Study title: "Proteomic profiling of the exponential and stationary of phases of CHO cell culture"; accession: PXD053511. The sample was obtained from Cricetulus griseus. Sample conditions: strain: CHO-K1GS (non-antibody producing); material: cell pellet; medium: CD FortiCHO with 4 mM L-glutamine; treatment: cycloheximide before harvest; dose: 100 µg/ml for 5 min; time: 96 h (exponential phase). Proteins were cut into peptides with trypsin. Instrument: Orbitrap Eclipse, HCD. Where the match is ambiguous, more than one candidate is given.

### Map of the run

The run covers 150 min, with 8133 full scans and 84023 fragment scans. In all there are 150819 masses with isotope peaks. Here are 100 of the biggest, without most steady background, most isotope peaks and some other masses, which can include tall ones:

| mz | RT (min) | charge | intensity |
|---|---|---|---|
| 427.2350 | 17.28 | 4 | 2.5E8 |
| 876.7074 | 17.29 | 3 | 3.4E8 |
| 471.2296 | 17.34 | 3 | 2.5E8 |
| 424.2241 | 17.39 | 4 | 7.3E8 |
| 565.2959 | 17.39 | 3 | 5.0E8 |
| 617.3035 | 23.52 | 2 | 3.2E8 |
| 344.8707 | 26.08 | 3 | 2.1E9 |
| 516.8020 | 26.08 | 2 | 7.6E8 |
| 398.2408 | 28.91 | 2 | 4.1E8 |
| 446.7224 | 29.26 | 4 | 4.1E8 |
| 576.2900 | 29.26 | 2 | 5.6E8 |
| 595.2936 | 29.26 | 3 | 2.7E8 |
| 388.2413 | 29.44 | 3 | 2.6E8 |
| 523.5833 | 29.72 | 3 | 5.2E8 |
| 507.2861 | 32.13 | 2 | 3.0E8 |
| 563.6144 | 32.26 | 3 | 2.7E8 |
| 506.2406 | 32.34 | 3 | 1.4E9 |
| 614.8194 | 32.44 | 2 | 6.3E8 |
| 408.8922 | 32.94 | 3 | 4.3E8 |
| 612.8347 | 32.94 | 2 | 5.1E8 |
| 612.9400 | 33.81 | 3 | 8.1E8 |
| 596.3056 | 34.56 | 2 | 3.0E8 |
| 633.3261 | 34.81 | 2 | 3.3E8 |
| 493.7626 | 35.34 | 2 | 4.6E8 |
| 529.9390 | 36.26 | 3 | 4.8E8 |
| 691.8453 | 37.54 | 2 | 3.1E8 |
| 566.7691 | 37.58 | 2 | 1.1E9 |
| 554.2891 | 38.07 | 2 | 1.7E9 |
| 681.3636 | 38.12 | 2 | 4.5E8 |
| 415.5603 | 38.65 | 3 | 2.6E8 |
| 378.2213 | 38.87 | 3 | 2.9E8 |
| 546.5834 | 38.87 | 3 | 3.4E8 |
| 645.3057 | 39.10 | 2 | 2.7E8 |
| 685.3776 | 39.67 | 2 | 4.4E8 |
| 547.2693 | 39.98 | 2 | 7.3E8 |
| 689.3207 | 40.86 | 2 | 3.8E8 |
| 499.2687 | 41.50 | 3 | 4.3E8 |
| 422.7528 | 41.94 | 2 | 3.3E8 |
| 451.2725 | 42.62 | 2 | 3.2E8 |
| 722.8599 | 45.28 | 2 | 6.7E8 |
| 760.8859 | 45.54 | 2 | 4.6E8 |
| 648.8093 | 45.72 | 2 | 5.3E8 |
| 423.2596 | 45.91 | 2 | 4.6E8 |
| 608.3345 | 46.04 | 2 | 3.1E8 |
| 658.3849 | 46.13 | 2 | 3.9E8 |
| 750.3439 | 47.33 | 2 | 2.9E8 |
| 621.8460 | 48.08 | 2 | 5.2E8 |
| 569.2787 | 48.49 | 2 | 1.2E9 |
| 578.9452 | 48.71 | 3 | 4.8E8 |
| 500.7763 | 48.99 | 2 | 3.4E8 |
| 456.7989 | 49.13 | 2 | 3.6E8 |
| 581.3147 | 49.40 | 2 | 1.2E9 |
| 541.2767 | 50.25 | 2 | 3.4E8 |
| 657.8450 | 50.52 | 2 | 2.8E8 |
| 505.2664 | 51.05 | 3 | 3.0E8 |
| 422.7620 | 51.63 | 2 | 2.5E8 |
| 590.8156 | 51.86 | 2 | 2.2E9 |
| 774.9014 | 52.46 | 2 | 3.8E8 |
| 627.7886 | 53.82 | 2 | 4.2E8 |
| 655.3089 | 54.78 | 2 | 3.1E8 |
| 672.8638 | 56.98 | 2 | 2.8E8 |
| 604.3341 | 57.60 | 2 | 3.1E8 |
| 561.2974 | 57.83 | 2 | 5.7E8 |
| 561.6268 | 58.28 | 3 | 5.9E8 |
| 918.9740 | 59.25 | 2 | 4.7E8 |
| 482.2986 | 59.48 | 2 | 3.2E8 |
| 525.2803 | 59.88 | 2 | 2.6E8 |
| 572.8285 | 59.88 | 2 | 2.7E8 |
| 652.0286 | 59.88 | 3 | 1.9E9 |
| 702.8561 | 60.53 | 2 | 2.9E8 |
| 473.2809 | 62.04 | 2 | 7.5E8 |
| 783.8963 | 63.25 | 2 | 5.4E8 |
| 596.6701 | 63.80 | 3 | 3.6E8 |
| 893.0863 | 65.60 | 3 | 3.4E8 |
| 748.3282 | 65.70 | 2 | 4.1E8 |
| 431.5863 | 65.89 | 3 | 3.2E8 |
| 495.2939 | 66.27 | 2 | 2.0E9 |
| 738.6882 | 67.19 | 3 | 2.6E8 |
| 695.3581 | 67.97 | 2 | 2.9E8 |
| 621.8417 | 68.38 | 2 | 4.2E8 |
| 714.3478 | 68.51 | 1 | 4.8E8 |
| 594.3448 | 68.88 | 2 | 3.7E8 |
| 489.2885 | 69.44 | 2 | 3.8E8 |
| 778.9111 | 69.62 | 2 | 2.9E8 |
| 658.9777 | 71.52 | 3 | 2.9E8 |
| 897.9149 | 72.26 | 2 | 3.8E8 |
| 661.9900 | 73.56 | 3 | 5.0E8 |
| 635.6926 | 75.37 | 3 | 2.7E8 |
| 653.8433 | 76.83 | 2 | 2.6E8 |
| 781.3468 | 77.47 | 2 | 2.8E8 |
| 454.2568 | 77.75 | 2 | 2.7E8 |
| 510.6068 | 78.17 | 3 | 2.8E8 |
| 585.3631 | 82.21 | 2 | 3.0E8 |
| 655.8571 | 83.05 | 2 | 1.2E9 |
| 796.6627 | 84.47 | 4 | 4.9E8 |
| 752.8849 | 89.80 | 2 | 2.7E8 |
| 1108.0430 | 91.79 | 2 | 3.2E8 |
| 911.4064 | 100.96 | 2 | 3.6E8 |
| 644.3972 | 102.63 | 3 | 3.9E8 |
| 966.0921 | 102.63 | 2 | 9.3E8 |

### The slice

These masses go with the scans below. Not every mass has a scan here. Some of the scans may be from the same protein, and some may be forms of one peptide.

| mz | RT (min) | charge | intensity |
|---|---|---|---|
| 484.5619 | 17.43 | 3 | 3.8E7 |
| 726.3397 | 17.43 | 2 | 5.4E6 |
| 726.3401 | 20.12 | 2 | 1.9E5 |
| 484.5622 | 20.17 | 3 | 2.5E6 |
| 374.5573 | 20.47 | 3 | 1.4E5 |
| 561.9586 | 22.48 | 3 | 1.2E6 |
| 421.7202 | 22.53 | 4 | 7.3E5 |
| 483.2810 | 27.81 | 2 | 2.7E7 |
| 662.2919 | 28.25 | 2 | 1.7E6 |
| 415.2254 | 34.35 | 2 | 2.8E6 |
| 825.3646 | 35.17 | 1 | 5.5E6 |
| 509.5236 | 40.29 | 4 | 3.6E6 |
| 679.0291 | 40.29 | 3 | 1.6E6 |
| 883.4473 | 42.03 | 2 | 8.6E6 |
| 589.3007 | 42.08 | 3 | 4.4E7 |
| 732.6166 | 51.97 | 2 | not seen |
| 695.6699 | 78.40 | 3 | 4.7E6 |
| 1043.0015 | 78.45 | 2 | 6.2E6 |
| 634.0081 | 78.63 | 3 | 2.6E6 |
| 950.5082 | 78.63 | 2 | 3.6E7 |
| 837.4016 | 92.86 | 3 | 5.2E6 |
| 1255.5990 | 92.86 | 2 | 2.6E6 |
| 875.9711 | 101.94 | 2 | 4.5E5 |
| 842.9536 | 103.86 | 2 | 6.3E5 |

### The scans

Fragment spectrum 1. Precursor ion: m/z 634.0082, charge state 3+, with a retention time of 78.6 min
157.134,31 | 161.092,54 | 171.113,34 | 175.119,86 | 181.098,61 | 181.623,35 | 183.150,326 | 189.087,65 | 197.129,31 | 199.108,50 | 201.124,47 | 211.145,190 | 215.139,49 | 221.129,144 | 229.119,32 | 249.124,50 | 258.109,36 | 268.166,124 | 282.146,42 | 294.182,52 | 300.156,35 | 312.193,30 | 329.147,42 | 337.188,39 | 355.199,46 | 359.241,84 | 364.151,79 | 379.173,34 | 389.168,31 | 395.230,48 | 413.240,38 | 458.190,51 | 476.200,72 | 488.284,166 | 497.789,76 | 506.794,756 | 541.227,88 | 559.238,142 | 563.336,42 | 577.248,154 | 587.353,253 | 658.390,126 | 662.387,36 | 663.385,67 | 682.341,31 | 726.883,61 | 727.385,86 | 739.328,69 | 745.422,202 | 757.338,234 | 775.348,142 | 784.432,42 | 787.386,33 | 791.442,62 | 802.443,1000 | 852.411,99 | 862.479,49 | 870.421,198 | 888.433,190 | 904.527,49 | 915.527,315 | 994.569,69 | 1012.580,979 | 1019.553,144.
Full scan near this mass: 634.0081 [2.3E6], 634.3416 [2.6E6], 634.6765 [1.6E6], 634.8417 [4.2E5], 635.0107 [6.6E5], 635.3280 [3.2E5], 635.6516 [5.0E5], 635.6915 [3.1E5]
Suggested sequence: TSSAETPTIPLGSAVEAIR
Certainty: 99%
Fragment assignments: 175.119 = y1 +R, 359.241 = y3 +AI, 488.284 = y4 +E, 587.353 = y5 +V, 294.182 = y5++, 658.390 = y6 +A, 745.422 = y7 +S, 802.443 = y8 +G, 915.527 = y9 +L, 1012.580 = y10 +P, 506.794 = y10++, 563.336 = y11++ +I, 662.387 = y13++ +PT, 189.087 = b2 +TS, 476.200 = b5 +SAE, 577.248 = b6 +T, 775.348 = b8 +PT, 888.433 = b9 +I, 784.432 = y8-H2O, 994.569 = y10-H2O, 497.789 = y10-H2O++, 258.109 = b3-H2O, 329.147 = b4-H2O, 458.190 = b5-H2O, 559.238 = b6-H2O, 757.338 = b8-H2O, 870.421 = b9-H2O, 161.092 = a2, 171.113 = int LG, 181.098 = int TP-H2O, 183.150 = int IP-CO, 197.129 = int TI-H2O, 199.108 = int TP, 201.124 = int VE-CO, 211.145 = int IP, 215.139 = int TI, 229.119 = int VE, 268.166 = int PLG, 282.146 = int TPT-H2O, 300.156 = int TPT, 312.193 = int PTI, 355.199 = int PLGS, 389.168 = int SAET, 413.240 = int TPTI

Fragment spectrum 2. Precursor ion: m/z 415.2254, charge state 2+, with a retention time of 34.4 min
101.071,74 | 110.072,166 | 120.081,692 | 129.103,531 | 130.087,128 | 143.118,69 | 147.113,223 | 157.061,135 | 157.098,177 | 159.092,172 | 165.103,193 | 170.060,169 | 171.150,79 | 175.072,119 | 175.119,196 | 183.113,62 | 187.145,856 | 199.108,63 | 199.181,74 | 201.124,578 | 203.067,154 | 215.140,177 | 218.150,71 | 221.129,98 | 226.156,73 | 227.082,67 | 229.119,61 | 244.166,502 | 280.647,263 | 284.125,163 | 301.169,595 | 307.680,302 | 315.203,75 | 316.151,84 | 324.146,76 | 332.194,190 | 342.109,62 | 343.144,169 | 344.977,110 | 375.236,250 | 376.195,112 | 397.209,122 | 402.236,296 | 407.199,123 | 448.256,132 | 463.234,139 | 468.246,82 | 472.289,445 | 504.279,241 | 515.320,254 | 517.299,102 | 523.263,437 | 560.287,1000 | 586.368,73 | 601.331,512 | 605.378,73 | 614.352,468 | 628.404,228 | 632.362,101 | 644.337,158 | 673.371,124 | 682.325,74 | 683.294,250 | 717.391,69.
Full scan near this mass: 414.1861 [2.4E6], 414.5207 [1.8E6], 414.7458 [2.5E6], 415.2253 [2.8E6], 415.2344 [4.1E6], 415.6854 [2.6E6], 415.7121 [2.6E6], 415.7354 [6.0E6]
Suggested sequence: KPSDSAPK
Certainty: 75%
Lower-ranked matches: none of these (prob. 25%)
Fragment assignments: 147.113 = y1 +K, 244.166 = y2 +P, 315.203 = y3 +A, 402.236 = y4 +S, 226.156 = b2 +KP, 129.103 = y1-H2O, 130.087 = y1-NH3

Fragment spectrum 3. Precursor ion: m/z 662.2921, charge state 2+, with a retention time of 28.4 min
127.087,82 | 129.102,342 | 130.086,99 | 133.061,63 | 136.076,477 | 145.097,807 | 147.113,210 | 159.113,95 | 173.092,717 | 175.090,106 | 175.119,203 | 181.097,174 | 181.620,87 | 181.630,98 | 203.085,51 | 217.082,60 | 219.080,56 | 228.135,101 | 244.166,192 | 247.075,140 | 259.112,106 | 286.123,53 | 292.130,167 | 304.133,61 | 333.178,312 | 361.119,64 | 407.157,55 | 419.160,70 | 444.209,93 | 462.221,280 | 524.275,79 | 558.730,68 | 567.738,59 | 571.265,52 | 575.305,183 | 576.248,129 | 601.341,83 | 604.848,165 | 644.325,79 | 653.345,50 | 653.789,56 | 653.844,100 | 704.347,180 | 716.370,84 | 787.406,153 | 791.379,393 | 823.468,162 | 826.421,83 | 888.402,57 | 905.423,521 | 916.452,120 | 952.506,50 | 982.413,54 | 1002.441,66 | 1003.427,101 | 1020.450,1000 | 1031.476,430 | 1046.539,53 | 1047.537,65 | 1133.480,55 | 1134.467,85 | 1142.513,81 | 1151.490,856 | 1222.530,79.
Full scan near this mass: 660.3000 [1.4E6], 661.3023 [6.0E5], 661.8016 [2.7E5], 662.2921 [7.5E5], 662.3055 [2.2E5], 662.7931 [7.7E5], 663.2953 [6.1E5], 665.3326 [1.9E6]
Suggested sequence: TAMDNSEIEGEK
Certainty: 99%
Fragment assignments: 147.113 = y1 +K, 333.178 = y3 +GE, 462.221 = y4 +E, 575.305 = y5 +I, 704.347 = y6 +E, 791.379 = y7 +S, 905.423 = y8 +N, 1020.450 = y9 +D, 1151.490 = y10 +M, 576.248 = y10++, 1222.530 = y11 +A, 173.092 = b2 +TA, 304.133 = b3 +M, 419.160 = b4 +D, 129.102 = y1-H2O, 130.086 = y1-NH3, 444.209 = y4-H2O, 888.402 = y8-NH3, 1002.441 = y9-H2O, 1003.427 = y9-NH3, 1133.480 = y10-H2O, 1134.467 = y10-NH3, 567.738 = y10-NH3++, 286.123 = b3-H2O, 145.097 = a2, 175.090 = int AM-CO, 203.085 = int AM, 217.082 = int SE, 219.080 = int MD-CO, 247.075 = int MD, 361.119 = int MDN

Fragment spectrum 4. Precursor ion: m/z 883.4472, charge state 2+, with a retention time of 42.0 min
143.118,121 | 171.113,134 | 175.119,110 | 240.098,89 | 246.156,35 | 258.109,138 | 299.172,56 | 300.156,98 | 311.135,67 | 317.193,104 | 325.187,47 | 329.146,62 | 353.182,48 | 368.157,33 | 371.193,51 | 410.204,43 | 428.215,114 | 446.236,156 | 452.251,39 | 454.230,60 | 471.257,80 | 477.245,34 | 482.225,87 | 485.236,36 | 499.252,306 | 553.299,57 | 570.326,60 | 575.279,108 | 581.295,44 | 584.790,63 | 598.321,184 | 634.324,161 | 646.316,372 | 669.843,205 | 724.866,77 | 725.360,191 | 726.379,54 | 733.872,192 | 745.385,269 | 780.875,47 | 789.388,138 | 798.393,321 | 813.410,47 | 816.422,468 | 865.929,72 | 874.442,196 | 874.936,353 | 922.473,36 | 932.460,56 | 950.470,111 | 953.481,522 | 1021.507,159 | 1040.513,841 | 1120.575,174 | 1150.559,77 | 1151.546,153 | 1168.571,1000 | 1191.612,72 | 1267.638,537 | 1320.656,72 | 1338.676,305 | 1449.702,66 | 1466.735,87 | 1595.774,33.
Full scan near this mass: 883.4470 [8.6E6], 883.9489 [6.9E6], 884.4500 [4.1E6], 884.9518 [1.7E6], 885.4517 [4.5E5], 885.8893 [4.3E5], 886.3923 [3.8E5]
Suggested sequence: GIEQAVQSHAVAEEAAR
Certainty: 99%
Fragment assignments: 175.119 = y1 +R, 246.156 = y2 +A, 317.193 = y3 +A, 446.236 = y4 +E, 575.279 = y5 +E, 646.316 = y6 +A, 745.385 = y7 +V, 816.422 = y8 +A, 953.481 = y9 +H, 477.245 = y9++, 1040.513 = y10 +S, 1168.571 = y11 +Q, 584.790 = y11++, 1267.638 = y12 +V, 634.324 = y12++, 1338.676 = y13 +A, 669.843 = y13++, 1466.735 = y14 +Q, 733.872 = y14++, 1595.774 = y15 +E, 798.393 = y15++, 171.113 = b2 +GI, 300.156 = b3 +E, 428.215 = b4 +Q, 499.252 = b5 +A, 598.321 = b6 +V, 726.379 = b7 +Q, 813.410 = b8 +S, 950.470 = b9 +H, 1021.507 = b10 +A, 1120.575 = b11 +V, 1191.612 = b12 +A, 1320.656 = b13 +E, 1449.702 = b14 +E, 1150.559 = y11-H2O, 1151.546 = y11-NH3, 724.866 = y14-H2O++, 789.388 = y15-H2O++, 410.204 = b4-H2O, 482.225 = b5-NH3, 581.295 = b6-NH3, 932.460 = b9-H2O, 143.118 = a2, 471.257 = a5, 570.326 = a6, 922.473 = a9, 874.442 = precursor-H2O++, 874.936 = precursor-NH3++, 240.098 = int EQ-H2O, 258.109 = int EQ, 299.172 = int QAV, 311.135 = int EQA-H2O, 329.146 = int EQA, 353.182 = int IEQ-H2O, 371.193 = int IEQ

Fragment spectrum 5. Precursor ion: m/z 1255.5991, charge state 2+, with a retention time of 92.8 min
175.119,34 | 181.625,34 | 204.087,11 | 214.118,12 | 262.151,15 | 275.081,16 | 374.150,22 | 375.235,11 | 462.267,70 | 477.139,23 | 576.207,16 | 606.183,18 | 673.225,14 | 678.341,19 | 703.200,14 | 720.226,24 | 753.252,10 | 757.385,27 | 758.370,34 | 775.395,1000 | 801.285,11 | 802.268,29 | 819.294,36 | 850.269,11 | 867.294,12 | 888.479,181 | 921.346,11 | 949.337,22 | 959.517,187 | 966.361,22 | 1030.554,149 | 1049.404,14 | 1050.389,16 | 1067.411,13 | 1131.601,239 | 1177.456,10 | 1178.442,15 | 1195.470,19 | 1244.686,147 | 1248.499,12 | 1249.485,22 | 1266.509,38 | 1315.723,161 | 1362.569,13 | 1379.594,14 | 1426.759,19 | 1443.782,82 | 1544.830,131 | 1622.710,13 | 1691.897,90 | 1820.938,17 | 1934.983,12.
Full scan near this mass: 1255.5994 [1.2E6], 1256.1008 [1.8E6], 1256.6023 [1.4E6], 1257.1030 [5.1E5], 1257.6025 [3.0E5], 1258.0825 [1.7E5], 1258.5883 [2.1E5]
Suggested sequence: VNC[Carbamidomethyl]SDNEFTQALTAAIPSESLSR
Certainty: 99%
Fragment assignments: 175.119 = y1 +R, 262.151 = y2 +S, 375.235 = y3 +L, 462.267 = y4 +S, 678.341 = y6 +SE, 775.395 = y7 +P, 888.479 = y8 +I, 959.517 = y9 +A, 1030.554 = y10 +A, 1131.601 = y11 +T, 1244.686 = y12 +L, 1315.723 = y13 +A, 1443.782 = y14 +Q, 1544.830 = y15 +T, 1691.897 = y16 +F, 1820.938 = y17 +E, 1934.983 = y18 +N, 214.118 = b2 +VN, 374.150 = b3 +C[Carbamidomethyl], 576.207 = b5 +SD, 819.294 = b7 +NE, 966.361 = b8 +F, 1067.411 = b9 +T, 1195.470 = b10 +Q, 1266.509 = b11 +A, 1379.594 = b12 +L, 1622.710 = b15 +TAA, 757.385 = y7-H2O, 758.370 = y7-NH3, 1426.759 = y14-NH3, 673.225 = b6-NH3, 801.285 = b7-H2O, 802.268 = b7-NH3, 949.337 = b8-NH3, 1049.404 = b9-H2O, 1050.389 = b9-NH3, 1177.456 = b10-H2O, 1178.442 = b10-NH3, 1248.499 = b11-H2O, 1249.485 = b11-NH3, 1362.569 = b12-NH3, 275.081 = int NC[Carbamidomethyl], 477.139 = int NC[Carbamidomethyl]SD

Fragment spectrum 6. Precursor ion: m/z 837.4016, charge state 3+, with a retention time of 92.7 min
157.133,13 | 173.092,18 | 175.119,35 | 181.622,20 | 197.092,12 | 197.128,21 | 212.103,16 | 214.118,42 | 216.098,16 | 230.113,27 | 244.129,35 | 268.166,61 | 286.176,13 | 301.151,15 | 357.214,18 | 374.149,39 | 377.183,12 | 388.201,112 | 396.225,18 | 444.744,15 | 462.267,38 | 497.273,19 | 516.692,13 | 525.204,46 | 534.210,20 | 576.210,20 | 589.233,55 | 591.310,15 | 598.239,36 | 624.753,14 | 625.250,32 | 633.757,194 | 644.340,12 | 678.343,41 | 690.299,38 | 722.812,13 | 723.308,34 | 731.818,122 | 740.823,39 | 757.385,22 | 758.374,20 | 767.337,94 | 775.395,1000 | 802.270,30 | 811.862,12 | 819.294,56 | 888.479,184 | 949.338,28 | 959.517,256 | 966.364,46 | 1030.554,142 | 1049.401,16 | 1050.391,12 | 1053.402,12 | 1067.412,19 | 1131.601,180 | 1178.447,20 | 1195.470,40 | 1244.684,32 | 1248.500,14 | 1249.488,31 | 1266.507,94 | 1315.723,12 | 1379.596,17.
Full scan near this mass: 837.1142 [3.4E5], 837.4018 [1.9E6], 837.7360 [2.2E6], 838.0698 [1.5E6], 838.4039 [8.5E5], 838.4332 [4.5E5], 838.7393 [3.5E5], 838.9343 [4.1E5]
The same neutral mass as scan 5, in a different charge state and at about the same time. The peaks in common include scan 5's y6, y7, y8, y9, y10, y11, y12 and y13.
Suggested sequence: VNC[Carbamidomethyl]SDNEFTQALTAAIPSESLSR
Certainty: 99%
Fragment assignments: 175.119 = y1 +R, 462.267 = y4 +SLS, 591.310 = y5 +E, 678.343 = y6 +S, 775.395 = y7 +P, 388.201 = y7++, 888.479 = y8 +I, 444.744 = y8++, 959.517 = y9 +A, 1030.554 = y10 +A, 1131.601 = y11 +T, 1244.684 = y12 +L, 1315.723 = y13 +A, 214.118 = b2 +VN, 374.149 = b3 +C[Carbamidomethyl], 576.210 = b5 +SD, 819.294 = b7 +NE, 966.364 = b8 +F, 1067.412 = b9 +T, 1195.470 = b10 +Q, 1266.507 = b11 +A, 1379.596 = b12 +L, 757.385 = y7-H2O, 758.374 = y7-NH3, 197.092 = b2-NH3, 802.270 = b7-NH3, 949.338 = b8-NH3, 1049.401 = b9-H2O, 1050.391 = b9-NH3, 1178.447 = b10-NH3, 1248.500 = b11-H2O, 1249.488 = b11-NH3, 173.092 = int TA, 212.103 = int TQ-H2O, 230.113 = int TQ, 244.129 = int TAA, 268.166 = int ALT-H2O, 286.176 = int ALT, 301.151 = int TQA, 357.214 = int ALTA, 377.183 = int FTQ

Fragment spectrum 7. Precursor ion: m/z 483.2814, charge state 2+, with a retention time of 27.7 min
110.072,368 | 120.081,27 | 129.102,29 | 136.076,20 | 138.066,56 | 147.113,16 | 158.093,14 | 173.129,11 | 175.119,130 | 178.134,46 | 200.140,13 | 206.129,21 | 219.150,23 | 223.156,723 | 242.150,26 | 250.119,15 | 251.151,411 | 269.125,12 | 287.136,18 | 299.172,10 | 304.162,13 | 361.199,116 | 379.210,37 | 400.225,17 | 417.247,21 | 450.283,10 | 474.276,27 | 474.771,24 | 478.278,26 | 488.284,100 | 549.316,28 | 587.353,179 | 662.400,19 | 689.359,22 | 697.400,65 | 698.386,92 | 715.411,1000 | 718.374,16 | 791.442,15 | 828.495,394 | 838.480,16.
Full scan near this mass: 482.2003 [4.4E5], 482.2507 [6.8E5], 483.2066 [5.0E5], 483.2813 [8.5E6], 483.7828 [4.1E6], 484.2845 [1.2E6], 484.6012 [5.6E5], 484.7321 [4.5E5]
Suggested sequence: HIQVALER
Certainty: 99%
Fragment assignments: 175.119 = y1 +R, 304.162 = y2 +E, 417.247 = y3 +L, 488.284 = y4 +A, 587.353 = y5 +V, 715.411 = y6 +Q, 828.495 = y7 +I, 251.151 = b2 +HI, 379.210 = b3 +Q, 478.278 = b4 +V, 549.316 = b5 +A, 662.400 = b6 +L, 791.442 = b7 +E, 158.093 = y1-NH3, 287.136 = y2-NH3, 697.400 = y6-H2O, 698.386 = y6-NH3, 361.199 = b3-H2O, 223.156 = a2, 450.283 = a4, 474.276 = precursor-H2O++, 474.771 = precursor-NH3++, 242.150 = int IQ, 299.172 = int QVA, 110.072 = imm. H

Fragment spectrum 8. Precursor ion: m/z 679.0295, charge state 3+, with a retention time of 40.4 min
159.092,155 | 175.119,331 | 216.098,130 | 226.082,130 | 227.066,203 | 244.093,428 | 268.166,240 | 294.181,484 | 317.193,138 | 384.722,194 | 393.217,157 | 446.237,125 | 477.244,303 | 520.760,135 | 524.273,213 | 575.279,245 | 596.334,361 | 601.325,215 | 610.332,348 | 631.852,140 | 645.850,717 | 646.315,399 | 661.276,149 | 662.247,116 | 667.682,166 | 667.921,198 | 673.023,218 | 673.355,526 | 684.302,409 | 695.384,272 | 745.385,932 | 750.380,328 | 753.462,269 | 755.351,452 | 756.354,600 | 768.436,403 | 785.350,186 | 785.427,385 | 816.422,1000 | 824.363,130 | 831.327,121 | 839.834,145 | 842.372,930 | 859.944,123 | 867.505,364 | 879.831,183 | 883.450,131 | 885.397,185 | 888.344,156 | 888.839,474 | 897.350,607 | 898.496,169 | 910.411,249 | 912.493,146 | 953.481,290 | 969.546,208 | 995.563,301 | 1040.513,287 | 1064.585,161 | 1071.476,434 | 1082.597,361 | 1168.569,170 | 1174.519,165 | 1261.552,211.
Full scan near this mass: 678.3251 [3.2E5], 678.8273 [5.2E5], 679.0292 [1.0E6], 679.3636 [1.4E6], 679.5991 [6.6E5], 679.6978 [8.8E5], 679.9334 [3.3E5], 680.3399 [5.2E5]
Relative to scan 4, the neutral mass is about 269.19 Da heavier. Shared peaks include that scan's y5, y6, y7, y8, y9, y9++, y10 and y11. Moved by the same mass: that scan's b5 to 768.436 (b7 here), b6 to 867.505 (b8 here), b7 to 995.563 (b9 here), b8 to 1082.597 (b10 here).
Suggested sequence: LRGIEQAVQSHAVAEEAAR
Certainty: 99%
Fragment assignments: 175.119 = y1 +R, 317.193 = y3 +AA, 446.237 = y4 +E, 575.279 = y5 +E, 646.315 = y6 +A, 745.385 = y7 +V, 816.422 = y8 +A, 953.481 = y9 +H, 477.244 = y9++, 1040.513 = y10 +S, 520.760 = y10++, 1168.569 = y11 +Q, 883.450 = y17++, 768.436 = b7, 384.722 = b7++, 867.505 = b8 +V, 995.563 = b9 +Q, 1082.597 = b10 +S, 610.332 = b11++ +H, 645.850 = b12++ +A, 695.384 = b13++ +V, 859.944 = b16++ +AEE, 1064.585 = b10-H2O, 601.325 = b11-H2O++, 673.023 = precursor-H2O+++, 673.355 = precursor-NH3+++, 216.098 = int QS

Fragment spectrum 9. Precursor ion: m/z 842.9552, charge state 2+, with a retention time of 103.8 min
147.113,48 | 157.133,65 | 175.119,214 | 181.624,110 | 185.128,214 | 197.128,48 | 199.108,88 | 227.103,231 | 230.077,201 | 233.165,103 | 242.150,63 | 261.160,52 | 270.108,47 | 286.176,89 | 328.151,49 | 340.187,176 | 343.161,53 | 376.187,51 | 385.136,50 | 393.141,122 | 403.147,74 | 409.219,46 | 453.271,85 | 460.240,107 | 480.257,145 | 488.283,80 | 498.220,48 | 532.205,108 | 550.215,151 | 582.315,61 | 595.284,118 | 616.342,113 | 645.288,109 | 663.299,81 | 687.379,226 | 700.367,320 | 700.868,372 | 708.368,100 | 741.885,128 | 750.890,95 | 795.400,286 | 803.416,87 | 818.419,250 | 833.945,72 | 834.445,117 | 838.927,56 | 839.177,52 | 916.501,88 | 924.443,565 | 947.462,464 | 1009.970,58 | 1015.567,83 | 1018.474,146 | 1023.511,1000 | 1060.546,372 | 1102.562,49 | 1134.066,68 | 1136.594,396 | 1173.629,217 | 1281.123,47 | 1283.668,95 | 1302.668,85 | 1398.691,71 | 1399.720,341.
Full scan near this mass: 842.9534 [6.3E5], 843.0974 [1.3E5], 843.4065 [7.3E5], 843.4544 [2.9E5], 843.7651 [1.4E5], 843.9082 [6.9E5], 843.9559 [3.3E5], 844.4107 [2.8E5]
Suggested sequence: LATPELLEMAQALER
Certainty: 99%
Fragment assignments: 175.119 = y1 +R, 488.283 = y4 +ALE, 616.342 = y5 +Q, 687.379 = y6 +A, 818.419 = y7 +M, 947.462 = y8 +E, 1060.546 = y9 +L, 1173.629 = y10 +L, 1302.668 = y11 +E, 1399.720 = y12 +P, 700.367 = y12++, 750.890 = y13++ +T, 185.128 = b2 +LA, 286.176 = b3 +T, 741.885 = y13-H2O++, 157.133 = a2, 833.945 = precursor-H2O++, 834.445 = precursor-NH3++, 328.151 = int TPE, 340.187 = int PEL, 453.271 = int PELL, 582.315 = int PELLE, 700.868 = y12++ M+1

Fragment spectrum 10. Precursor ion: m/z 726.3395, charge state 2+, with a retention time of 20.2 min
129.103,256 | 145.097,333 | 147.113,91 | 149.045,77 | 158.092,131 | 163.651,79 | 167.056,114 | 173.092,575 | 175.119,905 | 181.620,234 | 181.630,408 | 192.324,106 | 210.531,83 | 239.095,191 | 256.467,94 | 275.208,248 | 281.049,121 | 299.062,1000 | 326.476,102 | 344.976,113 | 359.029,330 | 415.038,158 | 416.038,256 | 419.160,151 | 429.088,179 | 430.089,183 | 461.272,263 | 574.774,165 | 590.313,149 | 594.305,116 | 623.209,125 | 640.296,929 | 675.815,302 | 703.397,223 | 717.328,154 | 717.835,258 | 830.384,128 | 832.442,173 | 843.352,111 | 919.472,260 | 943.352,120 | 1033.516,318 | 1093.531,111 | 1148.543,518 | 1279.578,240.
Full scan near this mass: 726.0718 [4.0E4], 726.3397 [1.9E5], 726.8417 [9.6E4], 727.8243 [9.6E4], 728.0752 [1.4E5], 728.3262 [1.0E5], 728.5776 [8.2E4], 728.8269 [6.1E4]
Relative to scan 3, the neutral mass is about 128.09 Da heavier. Recurring here: that scan's b2, b4 and y1. Moved by the same mass: scan 3's y3 to 461.272 (y4 here), y4 to 590.313 (y5 here), y5 to 703.397 (y6 here), y6 to 832.442 (y7 here), y7 to 919.472 (y8 here).
Suggested sequence: TAMDNSEIEGEKK
Certainty: 99%
Fragment assignments: 147.113 = y1 +K, 275.208 = y2 +K, 461.272 = y4 +GE, 590.313 = y5 +E, 703.397 = y6 +I, 832.442 = y7 +E, 919.472 = y8 +S, 1033.516 = y9 +N, 1148.543 = y10 +D, 574.774 = y10++, 1279.578 = y11 +M, 640.296 = y11++, 675.815 = y12++ +A, 173.092 = b2 +TA, 419.160 = b4 +MD, 129.103 = y1-H2O, 145.097 = a2, 717.328 = precursor-H2O++, 717.835 = precursor-H2O++ M+1

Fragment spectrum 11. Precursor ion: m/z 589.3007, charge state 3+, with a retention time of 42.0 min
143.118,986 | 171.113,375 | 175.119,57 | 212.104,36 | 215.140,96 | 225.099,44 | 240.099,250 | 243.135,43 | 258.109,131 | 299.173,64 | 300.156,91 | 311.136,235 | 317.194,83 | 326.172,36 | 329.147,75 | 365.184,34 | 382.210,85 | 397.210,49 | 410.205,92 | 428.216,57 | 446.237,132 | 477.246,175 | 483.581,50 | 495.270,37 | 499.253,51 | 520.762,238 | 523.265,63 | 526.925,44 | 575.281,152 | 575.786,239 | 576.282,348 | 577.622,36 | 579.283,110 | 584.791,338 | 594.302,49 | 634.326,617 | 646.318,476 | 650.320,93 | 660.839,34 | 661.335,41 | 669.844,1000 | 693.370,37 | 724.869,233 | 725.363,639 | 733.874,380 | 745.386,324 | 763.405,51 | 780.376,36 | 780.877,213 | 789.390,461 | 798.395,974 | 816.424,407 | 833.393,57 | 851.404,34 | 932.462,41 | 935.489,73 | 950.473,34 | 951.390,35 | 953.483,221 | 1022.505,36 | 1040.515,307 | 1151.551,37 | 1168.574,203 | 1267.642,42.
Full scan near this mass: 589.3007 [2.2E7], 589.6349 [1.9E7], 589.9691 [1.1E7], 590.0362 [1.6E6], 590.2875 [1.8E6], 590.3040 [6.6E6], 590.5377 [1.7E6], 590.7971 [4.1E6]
The same neutral mass as scan 4, at another charge and at about the same time. The peaks in common include that scan's y10, y11, y11++, y12, y12++, y13++, y14++ and y15++.
Suggested sequence: GIEQAVQSHAVAEEAAR
Certainty: 99%
Fragment assignments: 175.119 = y1 +R, 317.194 = y3 +AA, 446.237 = y4 +E, 575.281 = y5 +E, 646.318 = y6 +A, 745.386 = y7 +V, 816.424 = y8 +A, 953.483 = y9 +H, 477.246 = y9++, 1040.515 = y10 +S, 520.762 = y10++, 1168.574 = y11 +Q, 584.791 = y11++, 1267.642 = y12 +V, 634.326 = y12++, 669.844 = y13++ +A, 733.874 = y14++ +Q, 798.395 = y15++ +E, 171.113 = b2 +GI, 300.156 = b3 +E, 428.216 = b4 +Q, 499.253 = b5 +A, 950.473 = b9, 660.839 = b13++, 1022.505 = y10-H2O, 1151.551 = y11-NH3, 575.786 = y11-H2O++, 576.282 = y11-NH3++, 661.335 = y13-NH3++, 724.869 = y14-H2O++, 789.390 = y15-H2O++, 410.205 = b4-H2O, 932.462 = b9-H2O, 143.118 = a2, 215.140 = int IE-CO, 225.099 = int SH, 240.099 = int EQ-H2O, 243.135 = int IE, 258.109 = int EQ, 299.173 = int QAV, 311.136 = int EQA-H2O, 329.147 = int EQA

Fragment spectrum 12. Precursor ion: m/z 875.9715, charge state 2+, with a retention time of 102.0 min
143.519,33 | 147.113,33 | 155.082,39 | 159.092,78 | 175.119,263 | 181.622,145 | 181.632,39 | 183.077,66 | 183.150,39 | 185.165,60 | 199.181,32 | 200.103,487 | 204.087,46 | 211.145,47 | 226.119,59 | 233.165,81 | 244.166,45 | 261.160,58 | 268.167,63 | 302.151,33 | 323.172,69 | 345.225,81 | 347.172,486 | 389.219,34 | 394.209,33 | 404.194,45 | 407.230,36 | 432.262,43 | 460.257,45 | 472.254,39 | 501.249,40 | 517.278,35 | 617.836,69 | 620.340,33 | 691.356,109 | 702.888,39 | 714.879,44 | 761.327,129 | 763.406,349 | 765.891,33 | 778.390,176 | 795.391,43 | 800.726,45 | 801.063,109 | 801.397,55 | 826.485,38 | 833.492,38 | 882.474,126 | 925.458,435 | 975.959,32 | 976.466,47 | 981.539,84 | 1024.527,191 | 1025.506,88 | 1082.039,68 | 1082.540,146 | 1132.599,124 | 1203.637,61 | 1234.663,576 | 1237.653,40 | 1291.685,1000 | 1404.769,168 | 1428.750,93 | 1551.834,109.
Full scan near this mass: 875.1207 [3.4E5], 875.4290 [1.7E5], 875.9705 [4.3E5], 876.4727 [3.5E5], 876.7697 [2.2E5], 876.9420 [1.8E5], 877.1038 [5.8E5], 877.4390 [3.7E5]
Suggested sequence: AQFIGPLVFSGMNLTR
Certainty: 99%
Fragment assignments: 175.119 = y1 +R, 691.356 = y6, 778.390 = y7 +S, 925.458 = y8 +F, 1024.527 = y9 +V, 1234.663 = y11 +PL, 617.836 = y11++, 1291.685 = y12 +G, 1404.769 = y13 +I, 702.888 = y13++, 1551.834 = y14 +F, 200.103 = b2 +AQ, 347.172 = b3 +F, 460.257 = b4 +I, 517.278 = b5 +G, 826.485 = b8 +PLV, 183.077 = b2-NH3, 432.262 = a4, 155.082 = int GP, 183.150 = int PL-CO, 211.145 = int PL, 233.165 = int FI-CO, 261.160 = int FI, 268.167 = int IGP, 389.219 = int QFI

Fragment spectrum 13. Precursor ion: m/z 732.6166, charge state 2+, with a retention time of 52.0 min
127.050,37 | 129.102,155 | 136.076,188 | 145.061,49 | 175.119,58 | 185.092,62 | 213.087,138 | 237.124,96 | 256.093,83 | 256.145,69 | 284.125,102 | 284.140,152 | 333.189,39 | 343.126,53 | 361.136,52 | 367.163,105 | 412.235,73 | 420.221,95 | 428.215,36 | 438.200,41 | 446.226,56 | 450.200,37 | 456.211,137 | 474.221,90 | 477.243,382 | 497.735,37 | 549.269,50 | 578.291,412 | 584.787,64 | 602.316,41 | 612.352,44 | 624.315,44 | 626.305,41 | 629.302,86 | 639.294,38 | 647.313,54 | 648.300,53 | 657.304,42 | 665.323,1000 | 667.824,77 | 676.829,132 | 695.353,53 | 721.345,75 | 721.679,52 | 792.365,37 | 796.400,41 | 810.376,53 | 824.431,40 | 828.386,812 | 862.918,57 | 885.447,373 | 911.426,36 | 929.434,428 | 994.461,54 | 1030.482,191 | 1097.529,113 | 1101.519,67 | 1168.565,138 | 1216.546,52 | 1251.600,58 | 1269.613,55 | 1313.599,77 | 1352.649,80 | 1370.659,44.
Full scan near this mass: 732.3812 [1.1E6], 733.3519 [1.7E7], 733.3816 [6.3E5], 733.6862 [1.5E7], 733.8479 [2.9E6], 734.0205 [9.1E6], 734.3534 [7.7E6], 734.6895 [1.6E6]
Suggested sequence: unknown
A peptide near this m/z would explain some peaks: GSESLKPWPDATTYSTGSASR (3+, m/z 733.35): 145.061 = b2, 175.119 = y1, 333.189 = y3, 361.136 = b4, 420.221 = y4, 474.221 = b5, 477.243 = y5, 578.291 = y6, 602.316 = b6, 665.323 = y7, 828.386 = y8, 885.447 = b8, 929.434 = y9, 1030.482 = y10, 1097.529 = b10, 1101.519 = y11, 1168.565 = b11, 1216.546 = y12, 1269.613 = b12, 1313.599 = y13, 1370.659 = b13

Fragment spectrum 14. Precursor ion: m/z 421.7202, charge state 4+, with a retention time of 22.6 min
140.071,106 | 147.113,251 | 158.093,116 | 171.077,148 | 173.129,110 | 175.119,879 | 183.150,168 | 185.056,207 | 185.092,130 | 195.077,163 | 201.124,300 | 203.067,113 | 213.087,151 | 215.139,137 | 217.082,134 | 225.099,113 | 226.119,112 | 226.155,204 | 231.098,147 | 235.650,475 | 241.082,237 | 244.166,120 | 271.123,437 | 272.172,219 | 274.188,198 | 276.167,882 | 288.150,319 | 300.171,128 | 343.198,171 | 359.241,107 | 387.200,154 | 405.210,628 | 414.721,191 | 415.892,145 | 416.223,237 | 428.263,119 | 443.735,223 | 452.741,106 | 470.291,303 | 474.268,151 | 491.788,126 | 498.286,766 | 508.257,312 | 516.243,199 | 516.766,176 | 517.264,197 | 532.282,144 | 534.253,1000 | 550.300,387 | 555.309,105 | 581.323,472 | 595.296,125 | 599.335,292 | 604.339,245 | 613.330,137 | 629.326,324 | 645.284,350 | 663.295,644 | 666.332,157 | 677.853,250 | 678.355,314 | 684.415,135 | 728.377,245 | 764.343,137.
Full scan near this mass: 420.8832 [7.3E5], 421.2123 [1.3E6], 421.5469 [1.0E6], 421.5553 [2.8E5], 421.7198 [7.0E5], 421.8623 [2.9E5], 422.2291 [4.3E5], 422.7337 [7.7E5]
Suggested sequence: TDLEENPKKPIEDR
Certainty: 90%
Fragment assignments: 175.119 = y1 +R, 629.326 = y5, 491.788 = y8++ +PKK, 613.330 = y10++ +EN, 677.853 = y11++ +E, 217.082 = b2 +TD, 158.093 = y1-NH3, 678.355 = y11++ M+1
Probably mixed in: MRPLTEEETR (3+, m/z 421.21): 276.167 = y2, 288.150 = b2, 405.210 = y3, 498.286 = b4, 534.253 = y4, 599.335 = b5, 663.295 = y5, 728.377 = b6, 764.343 = y6

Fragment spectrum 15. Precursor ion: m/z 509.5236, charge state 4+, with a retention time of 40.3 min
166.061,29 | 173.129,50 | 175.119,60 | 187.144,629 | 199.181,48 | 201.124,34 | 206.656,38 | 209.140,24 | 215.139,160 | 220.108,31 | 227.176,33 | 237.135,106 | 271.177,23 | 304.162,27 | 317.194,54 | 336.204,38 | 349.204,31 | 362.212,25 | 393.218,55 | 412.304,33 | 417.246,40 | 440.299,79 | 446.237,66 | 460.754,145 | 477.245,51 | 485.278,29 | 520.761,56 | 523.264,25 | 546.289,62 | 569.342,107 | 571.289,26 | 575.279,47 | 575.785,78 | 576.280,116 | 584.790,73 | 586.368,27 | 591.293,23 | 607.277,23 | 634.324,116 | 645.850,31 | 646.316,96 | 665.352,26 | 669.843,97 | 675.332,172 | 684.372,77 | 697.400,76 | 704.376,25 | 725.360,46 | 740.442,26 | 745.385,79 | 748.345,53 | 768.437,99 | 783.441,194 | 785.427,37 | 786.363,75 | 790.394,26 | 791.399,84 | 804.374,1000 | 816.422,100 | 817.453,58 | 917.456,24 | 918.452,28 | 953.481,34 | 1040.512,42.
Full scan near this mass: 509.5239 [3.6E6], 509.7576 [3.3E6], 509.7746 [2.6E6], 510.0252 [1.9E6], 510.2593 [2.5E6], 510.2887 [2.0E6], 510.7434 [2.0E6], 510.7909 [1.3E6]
The same neutral mass as scan 8, at another charge and at about the same time. The peaks in common include scan 8's y5, y6, y7, y8, y9, y9++, y10 and y10++.
Suggested sequence: LRGIEQAVQSHAVAEEAAR
Certainty: 99%
Fragment assignments: 175.119 = y1 +R, 317.194 = y3 +AA, 446.237 = y4 +E, 575.279 = y5 +E, 646.316 = y6 +A, 745.385 = y7 +V, 816.422 = y8 +A, 953.481 = y9 +H, 477.245 = y9++, 1040.512 = y10 +S, 520.761 = y10++, 584.790 = y11++ +Q, 634.324 = y12++ +V, 669.843 = y13++ +A, 440.299 = b4, 569.342 = b5 +E, 697.400 = b6 +Q, 349.204 = b6++, 768.437 = b7 +A, 645.850 = b12++, 575.785 = y11-H2O++, 576.280 = y11-NH3++, 725.360 = y14-NH3++, 412.304 = a4, 740.442 = a7
Probably mixed in: TIEEELER (2+, m/z 509.76): 215.139 = b2, 304.162 = y2, 417.246 = y3, 546.289 = y4, 675.332 = y5, 804.374 = y6, 917.456 = y7

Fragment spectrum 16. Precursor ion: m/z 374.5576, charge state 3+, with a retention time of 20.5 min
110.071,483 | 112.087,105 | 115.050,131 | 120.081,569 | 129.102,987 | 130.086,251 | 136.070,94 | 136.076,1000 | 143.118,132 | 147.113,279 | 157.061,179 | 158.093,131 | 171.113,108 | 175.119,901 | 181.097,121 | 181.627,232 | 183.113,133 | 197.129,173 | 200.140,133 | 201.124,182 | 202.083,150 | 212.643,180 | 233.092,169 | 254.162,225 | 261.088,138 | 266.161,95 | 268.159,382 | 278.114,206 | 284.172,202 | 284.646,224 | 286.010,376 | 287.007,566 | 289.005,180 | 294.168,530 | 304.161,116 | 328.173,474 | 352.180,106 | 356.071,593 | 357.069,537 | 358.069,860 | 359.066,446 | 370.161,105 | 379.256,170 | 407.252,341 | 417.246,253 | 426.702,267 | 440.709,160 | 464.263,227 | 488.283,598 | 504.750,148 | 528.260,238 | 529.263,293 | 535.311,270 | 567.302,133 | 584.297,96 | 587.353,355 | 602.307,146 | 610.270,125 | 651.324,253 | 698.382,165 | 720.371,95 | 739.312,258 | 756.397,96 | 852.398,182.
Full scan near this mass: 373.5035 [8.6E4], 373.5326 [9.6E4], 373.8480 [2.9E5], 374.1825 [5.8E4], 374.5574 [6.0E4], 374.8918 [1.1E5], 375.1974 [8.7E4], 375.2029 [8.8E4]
Relative to scan 7, this peptide measures about 156.10 Da heavier. The peaks in common include that scan's y1, y2, y3, y4 and y5. Shifted by that mass: that scan's b2 to 407.252 (b3 here), b3 to 535.311 (b4 here).
Suggested sequence: RHIQVALER
Certainty: 99%
Fragment assignments: 175.119 = y1 +R, 304.161 = y2 +E, 417.246 = y3 +L, 488.283 = y4 +A, 587.353 = y5 +V, 294.168 = b2 +RH, 407.252 = b3 +I, 535.311 = b4 +Q, 268.159 = b4++, 158.093 = y1-NH3, 698.382 = y6-NH3, 379.256 = a3, 110.071 = imm. H, 112.087 = imm. R-NH3

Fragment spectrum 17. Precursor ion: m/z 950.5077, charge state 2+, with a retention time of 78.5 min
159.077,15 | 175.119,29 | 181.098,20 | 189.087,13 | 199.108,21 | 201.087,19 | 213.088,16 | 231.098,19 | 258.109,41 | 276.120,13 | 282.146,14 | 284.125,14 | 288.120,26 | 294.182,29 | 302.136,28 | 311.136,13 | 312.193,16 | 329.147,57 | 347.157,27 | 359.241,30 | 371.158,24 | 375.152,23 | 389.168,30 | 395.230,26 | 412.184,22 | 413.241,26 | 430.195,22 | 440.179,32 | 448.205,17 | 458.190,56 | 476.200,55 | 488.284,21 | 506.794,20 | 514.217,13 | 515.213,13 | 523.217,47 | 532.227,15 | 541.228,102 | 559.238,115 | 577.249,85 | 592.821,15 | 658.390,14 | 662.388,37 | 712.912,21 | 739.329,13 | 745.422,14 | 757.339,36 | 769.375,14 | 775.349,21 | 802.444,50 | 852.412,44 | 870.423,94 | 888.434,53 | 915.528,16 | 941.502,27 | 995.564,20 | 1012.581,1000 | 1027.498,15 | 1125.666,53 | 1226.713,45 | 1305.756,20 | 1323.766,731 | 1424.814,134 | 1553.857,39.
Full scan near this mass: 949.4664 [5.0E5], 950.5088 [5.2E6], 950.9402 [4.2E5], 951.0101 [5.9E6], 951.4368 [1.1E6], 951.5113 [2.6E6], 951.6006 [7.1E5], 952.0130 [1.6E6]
Same neutral mass as scan 1, in a different charge state and at about the same time. The peaks in common include that scan's y4, y6, y7, y8, y9, y10, y10++ and y13++.
Suggested sequence: TSSAETPTIPLGSAVEAIR
Certainty: 99%
Fragment assignments: 175.119 = y1 +R, 359.241 = y3 +AI, 488.284 = y4 +E, 658.390 = y6 +AV, 745.422 = y7 +S, 802.444 = y8 +G, 915.528 = y9 +L, 1012.581 = y10 +P, 506.794 = y10++, 1125.666 = y11 +I, 1226.713 = y12 +T, 1323.766 = y13 +P, 662.388 = y13++, 1424.814 = y14 +T, 712.912 = y14++, 1553.857 = y15 +E, 189.087 = b2 +TS, 276.120 = b3 +S, 347.157 = b4 +A, 476.200 = b5 +E, 577.249 = b6 +T, 775.349 = b8 +PT, 888.434 = b9 +I, 1305.756 = y13-H2O, 258.109 = b3-H2O, 329.147 = b4-H2O, 458.190 = b5-H2O, 559.238 = b6-H2O, 757.339 = b8-H2O, 870.423 = b9-H2O, 448.205 = a5, 941.502 = precursor-H2O++, 159.077 = int SA, 181.098 = int TP-H2O, 199.108 = int TP, 201.087 = int AE, 213.088 = int ET-H2O, 231.098 = int ET, 284.125 = int AET-H2O, 288.120 = int SAE, 294.182 = int PTI-H2O, 302.136 = int AET, 312.193 = int PTI, 375.152 = int SSAE, 389.168 = int SAET, 413.241 = int TPTI

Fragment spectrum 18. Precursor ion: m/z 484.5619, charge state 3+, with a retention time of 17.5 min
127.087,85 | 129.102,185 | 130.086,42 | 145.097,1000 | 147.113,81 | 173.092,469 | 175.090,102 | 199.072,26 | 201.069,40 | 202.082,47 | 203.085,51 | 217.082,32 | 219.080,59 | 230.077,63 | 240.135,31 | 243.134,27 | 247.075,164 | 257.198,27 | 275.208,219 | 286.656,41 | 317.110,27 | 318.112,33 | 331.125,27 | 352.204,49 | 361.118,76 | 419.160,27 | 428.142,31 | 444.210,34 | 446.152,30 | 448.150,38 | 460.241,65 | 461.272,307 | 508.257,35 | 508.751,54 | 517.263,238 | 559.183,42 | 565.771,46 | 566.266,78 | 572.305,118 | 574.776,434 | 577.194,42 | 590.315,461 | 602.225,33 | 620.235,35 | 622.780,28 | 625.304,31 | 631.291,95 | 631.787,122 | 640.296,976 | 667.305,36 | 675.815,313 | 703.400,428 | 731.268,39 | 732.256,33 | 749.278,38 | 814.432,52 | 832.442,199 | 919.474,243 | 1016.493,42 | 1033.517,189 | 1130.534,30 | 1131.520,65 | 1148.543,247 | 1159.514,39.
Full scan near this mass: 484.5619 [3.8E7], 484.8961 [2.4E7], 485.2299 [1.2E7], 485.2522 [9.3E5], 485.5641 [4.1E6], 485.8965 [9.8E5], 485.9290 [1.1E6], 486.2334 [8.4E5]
The same neutral mass as scan 10, at another charge, but 3 min earlier. Shared peaks include scan 10's y6, y7, y8, y9, y10, y10++, y11++ and y12++.
Suggested sequence: TAMDNSEIEGEKK
Certainty: 99%
Fragment assignments: 147.113 = y1 +K, 275.208 = y2 +K, 461.272 = y4 +GE, 590.315 = y5 +E, 703.400 = y6 +I, 352.204 = y6++, 832.442 = y7 +E, 919.474 = y8 +S, 460.241 = y8++, 1033.517 = y9 +N, 517.263 = y9++, 1148.543 = y10 +D, 574.776 = y10++, 640.296 = y11++ +M, 675.815 = y12++ +A, 173.092 = b2 +TA, 419.160 = b4 +MD, 620.235 = b6 +NS, 749.278 = b7 +E, 129.102 = y1-H2O, 130.086 = y1-NH3, 257.198 = y2-H2O, 572.305 = y5-H2O, 286.656 = y5-H2O++, 814.432 = y7-H2O, 1016.493 = y9-NH3, 508.257 = y9-H2O++, 508.751 = y9-NH3++, 1130.534 = y10-H2O, 1131.520 = y10-NH3, 565.771 = y10-H2O++, 566.266 = y10-NH3++, 631.291 = y11-H2O++, 631.787 = y11-NH3++, 667.305 = y12-NH3++, 602.225 = b6-H2O, 731.268 = b7-H2O, 732.256 = b7-NH3, 145.097 = a2, 175.090 = int AM-CO, 199.072 = int SE-H2O, 202.082 = int NS, 203.085 = int AM, 217.082 = int SE, 219.080 = int MD-CO, 230.077 = int DN, 243.134 = int EI, 247.075 = int MD, 317.110 = int DNS, 318.112 = int AMD, 331.125 = int NSE, 361.118 = int MDN, 444.210 = int NSEI, 446.152 = int DNSE, 448.150 = int MDNS

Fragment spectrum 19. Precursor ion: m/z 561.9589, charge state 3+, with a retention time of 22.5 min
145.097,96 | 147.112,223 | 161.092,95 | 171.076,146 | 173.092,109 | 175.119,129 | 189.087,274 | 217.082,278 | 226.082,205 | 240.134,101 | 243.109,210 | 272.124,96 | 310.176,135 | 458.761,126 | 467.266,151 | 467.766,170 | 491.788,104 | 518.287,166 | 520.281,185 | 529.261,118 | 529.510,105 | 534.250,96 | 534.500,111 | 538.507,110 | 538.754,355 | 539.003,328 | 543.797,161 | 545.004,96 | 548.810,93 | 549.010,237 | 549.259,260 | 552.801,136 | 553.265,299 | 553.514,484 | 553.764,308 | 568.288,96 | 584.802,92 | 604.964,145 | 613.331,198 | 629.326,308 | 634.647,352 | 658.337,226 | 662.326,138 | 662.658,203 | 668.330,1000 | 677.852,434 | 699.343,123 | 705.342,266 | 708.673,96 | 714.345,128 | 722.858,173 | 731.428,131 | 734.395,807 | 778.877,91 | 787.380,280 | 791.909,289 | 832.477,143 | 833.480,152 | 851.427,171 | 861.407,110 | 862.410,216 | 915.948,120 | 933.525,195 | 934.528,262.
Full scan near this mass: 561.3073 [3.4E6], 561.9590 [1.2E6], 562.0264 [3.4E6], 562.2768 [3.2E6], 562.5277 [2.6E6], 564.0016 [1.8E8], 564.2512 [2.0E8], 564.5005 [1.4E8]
Same neutral mass as scan 14, in a different charge state and at about the same time. Recurring here: that scan's b2, y1, y5, y8++, y10++ and y11++.
Suggested sequence: TDLEENPKKPIEDR
Certainty: 99%
Fragment assignments: 175.119 = y1 +R, 629.326 = y5, 491.788 = y8++ +PKK, 548.810 = y9++ +N, 613.331 = y10++ +E, 677.852 = y11++ +E, 734.395 = y12++ +L, 791.909 = y13++ +D, 217.082 = b2 +TD, 568.288 = b10-NH3++, 189.087 = a2

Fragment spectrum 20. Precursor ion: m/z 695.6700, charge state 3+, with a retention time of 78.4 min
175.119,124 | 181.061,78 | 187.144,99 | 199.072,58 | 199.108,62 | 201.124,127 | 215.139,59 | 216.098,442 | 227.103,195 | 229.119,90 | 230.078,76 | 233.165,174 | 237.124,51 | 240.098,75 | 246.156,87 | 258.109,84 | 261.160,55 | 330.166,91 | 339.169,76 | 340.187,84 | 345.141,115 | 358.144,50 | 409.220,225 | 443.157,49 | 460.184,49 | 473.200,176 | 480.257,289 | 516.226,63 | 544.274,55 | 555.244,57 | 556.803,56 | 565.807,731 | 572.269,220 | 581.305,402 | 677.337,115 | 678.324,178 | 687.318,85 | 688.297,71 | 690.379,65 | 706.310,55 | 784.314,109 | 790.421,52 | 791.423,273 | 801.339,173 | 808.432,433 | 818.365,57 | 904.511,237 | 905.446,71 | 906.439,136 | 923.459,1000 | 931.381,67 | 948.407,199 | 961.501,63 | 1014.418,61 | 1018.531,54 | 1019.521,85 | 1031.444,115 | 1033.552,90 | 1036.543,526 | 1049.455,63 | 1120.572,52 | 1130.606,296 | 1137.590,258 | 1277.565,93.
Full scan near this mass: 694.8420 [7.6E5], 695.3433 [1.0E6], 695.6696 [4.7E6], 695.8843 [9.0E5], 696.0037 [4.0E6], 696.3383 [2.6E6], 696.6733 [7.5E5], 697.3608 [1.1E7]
Suggested sequence: SQEQVDNFTLDINTAYAR
Certainty: 99%
Fragment assignments: 175.119 = y1 +R, 246.156 = y2 +A, 409.220 = y3 +Y, 480.257 = y4 +A, 581.305 = y5 +T, 808.432 = y7 +IN, 923.459 = y8 +D, 1036.543 = y9 +L, 1137.590 = y10 +T, 216.098 = b2 +SQ, 345.141 = b3 +E, 473.200 = b4 +Q, 572.269 = b5 +V, 801.339 = b7 +DN, 948.407 = b8 +F, 1049.455 = b9 +T, 1277.565 = b11 +LD, 677.337 = y6-H2O, 678.324 = y6-NH3, 339.169 = y6-H2O++, 790.421 = y7-H2O, 905.446 = y8-H2O, 906.439 = y8-NH3, 1018.531 = y9-H2O, 1019.521 = y9-NH3, 1120.572 = y10-NH3, 199.072 = b2-NH3, 555.244 = b5-NH3, 784.314 = b7-NH3, 931.381 = b8-NH3, 1031.444 = b9-H2O, 544.274 = a5, 187.144 = int TL-CO, 201.124 = int LD-CO, 215.139 = int TL, 229.119 = int LD, 230.078 = int DN, 240.098 = int QE-H2O, 258.109 = int QE, 330.166 = int TLD

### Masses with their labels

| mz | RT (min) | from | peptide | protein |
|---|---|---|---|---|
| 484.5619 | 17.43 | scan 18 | TAMDNSEIEGEKK | Immt |
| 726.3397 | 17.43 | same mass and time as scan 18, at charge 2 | TAMDNSEIEGEKK | Immt |
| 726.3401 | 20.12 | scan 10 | TAMDNSEIEGEKK | Immt |
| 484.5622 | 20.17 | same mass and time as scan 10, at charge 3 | TAMDNSEIEGEKK | Immt |
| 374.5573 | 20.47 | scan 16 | RHIQVALER | Immt |
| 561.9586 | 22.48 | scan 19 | TDLEENPKKPIEDR | Pdcl3 |
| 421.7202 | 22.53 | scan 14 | TDLEENPKKPIEDR | Pdcl3 |
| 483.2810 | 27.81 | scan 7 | HIQVALER | Immt |
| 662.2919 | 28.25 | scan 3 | TAMDNSEIEGEK | Immt |
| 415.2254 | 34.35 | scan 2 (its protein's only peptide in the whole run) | KPSDSAPK (uncertain) | Bhlhe40, if the peptide is right (rests on one peptide) |
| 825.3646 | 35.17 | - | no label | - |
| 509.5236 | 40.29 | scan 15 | LRGIEQAVQSHAVAEEAAR | Immt |
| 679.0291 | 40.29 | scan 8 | LRGIEQAVQSHAVAEEAAR | Immt |
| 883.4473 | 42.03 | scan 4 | GIEQAVQSHAVAEEAAR | Immt |
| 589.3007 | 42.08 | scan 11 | GIEQAVQSHAVAEEAAR | Immt |
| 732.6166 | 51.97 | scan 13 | no label | - |
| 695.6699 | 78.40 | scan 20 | SQEQVDNFTLDINTAYAR | Immt |
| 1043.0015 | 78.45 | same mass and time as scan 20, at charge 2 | SQEQVDNFTLDINTAYAR | Immt |
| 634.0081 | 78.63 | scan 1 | TSSAETPTIPLGSAVEAIR | Immt |
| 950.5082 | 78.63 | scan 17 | TSSAETPTIPLGSAVEAIR | Immt |
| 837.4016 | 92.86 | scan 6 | VNC[Carbamidomethyl]SDNEFTQALTAAIPSESLSR | Immt |
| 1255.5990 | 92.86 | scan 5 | VNC[Carbamidomethyl]SDNEFTQALTAAIPSESLSR | Immt |
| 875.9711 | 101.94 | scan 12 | AQFIGPLVFSGMNLTR | Pdcl3 |
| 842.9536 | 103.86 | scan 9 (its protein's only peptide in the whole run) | LATPELLEMAQALER | Mettl13 (rests on one peptide) |

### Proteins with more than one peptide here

- Scans 1, 3, 4, 5, 6, 7, 8, 10, 11, 15, 16, 17, 18 and 20: 9 peptides of MICOS complex subunit MIC60 (Immt, A0A8C2M207). These scans cover residues 252-264, 422-430, 522-558 and 576-617 of its 752 residues.
- Scans 12, 14 and 19: 2 peptides of Phosducin-like protein 3 (Pdcl3, G3HHK4). These scans cover residues 178-193 and 208-221 of its 241 residues.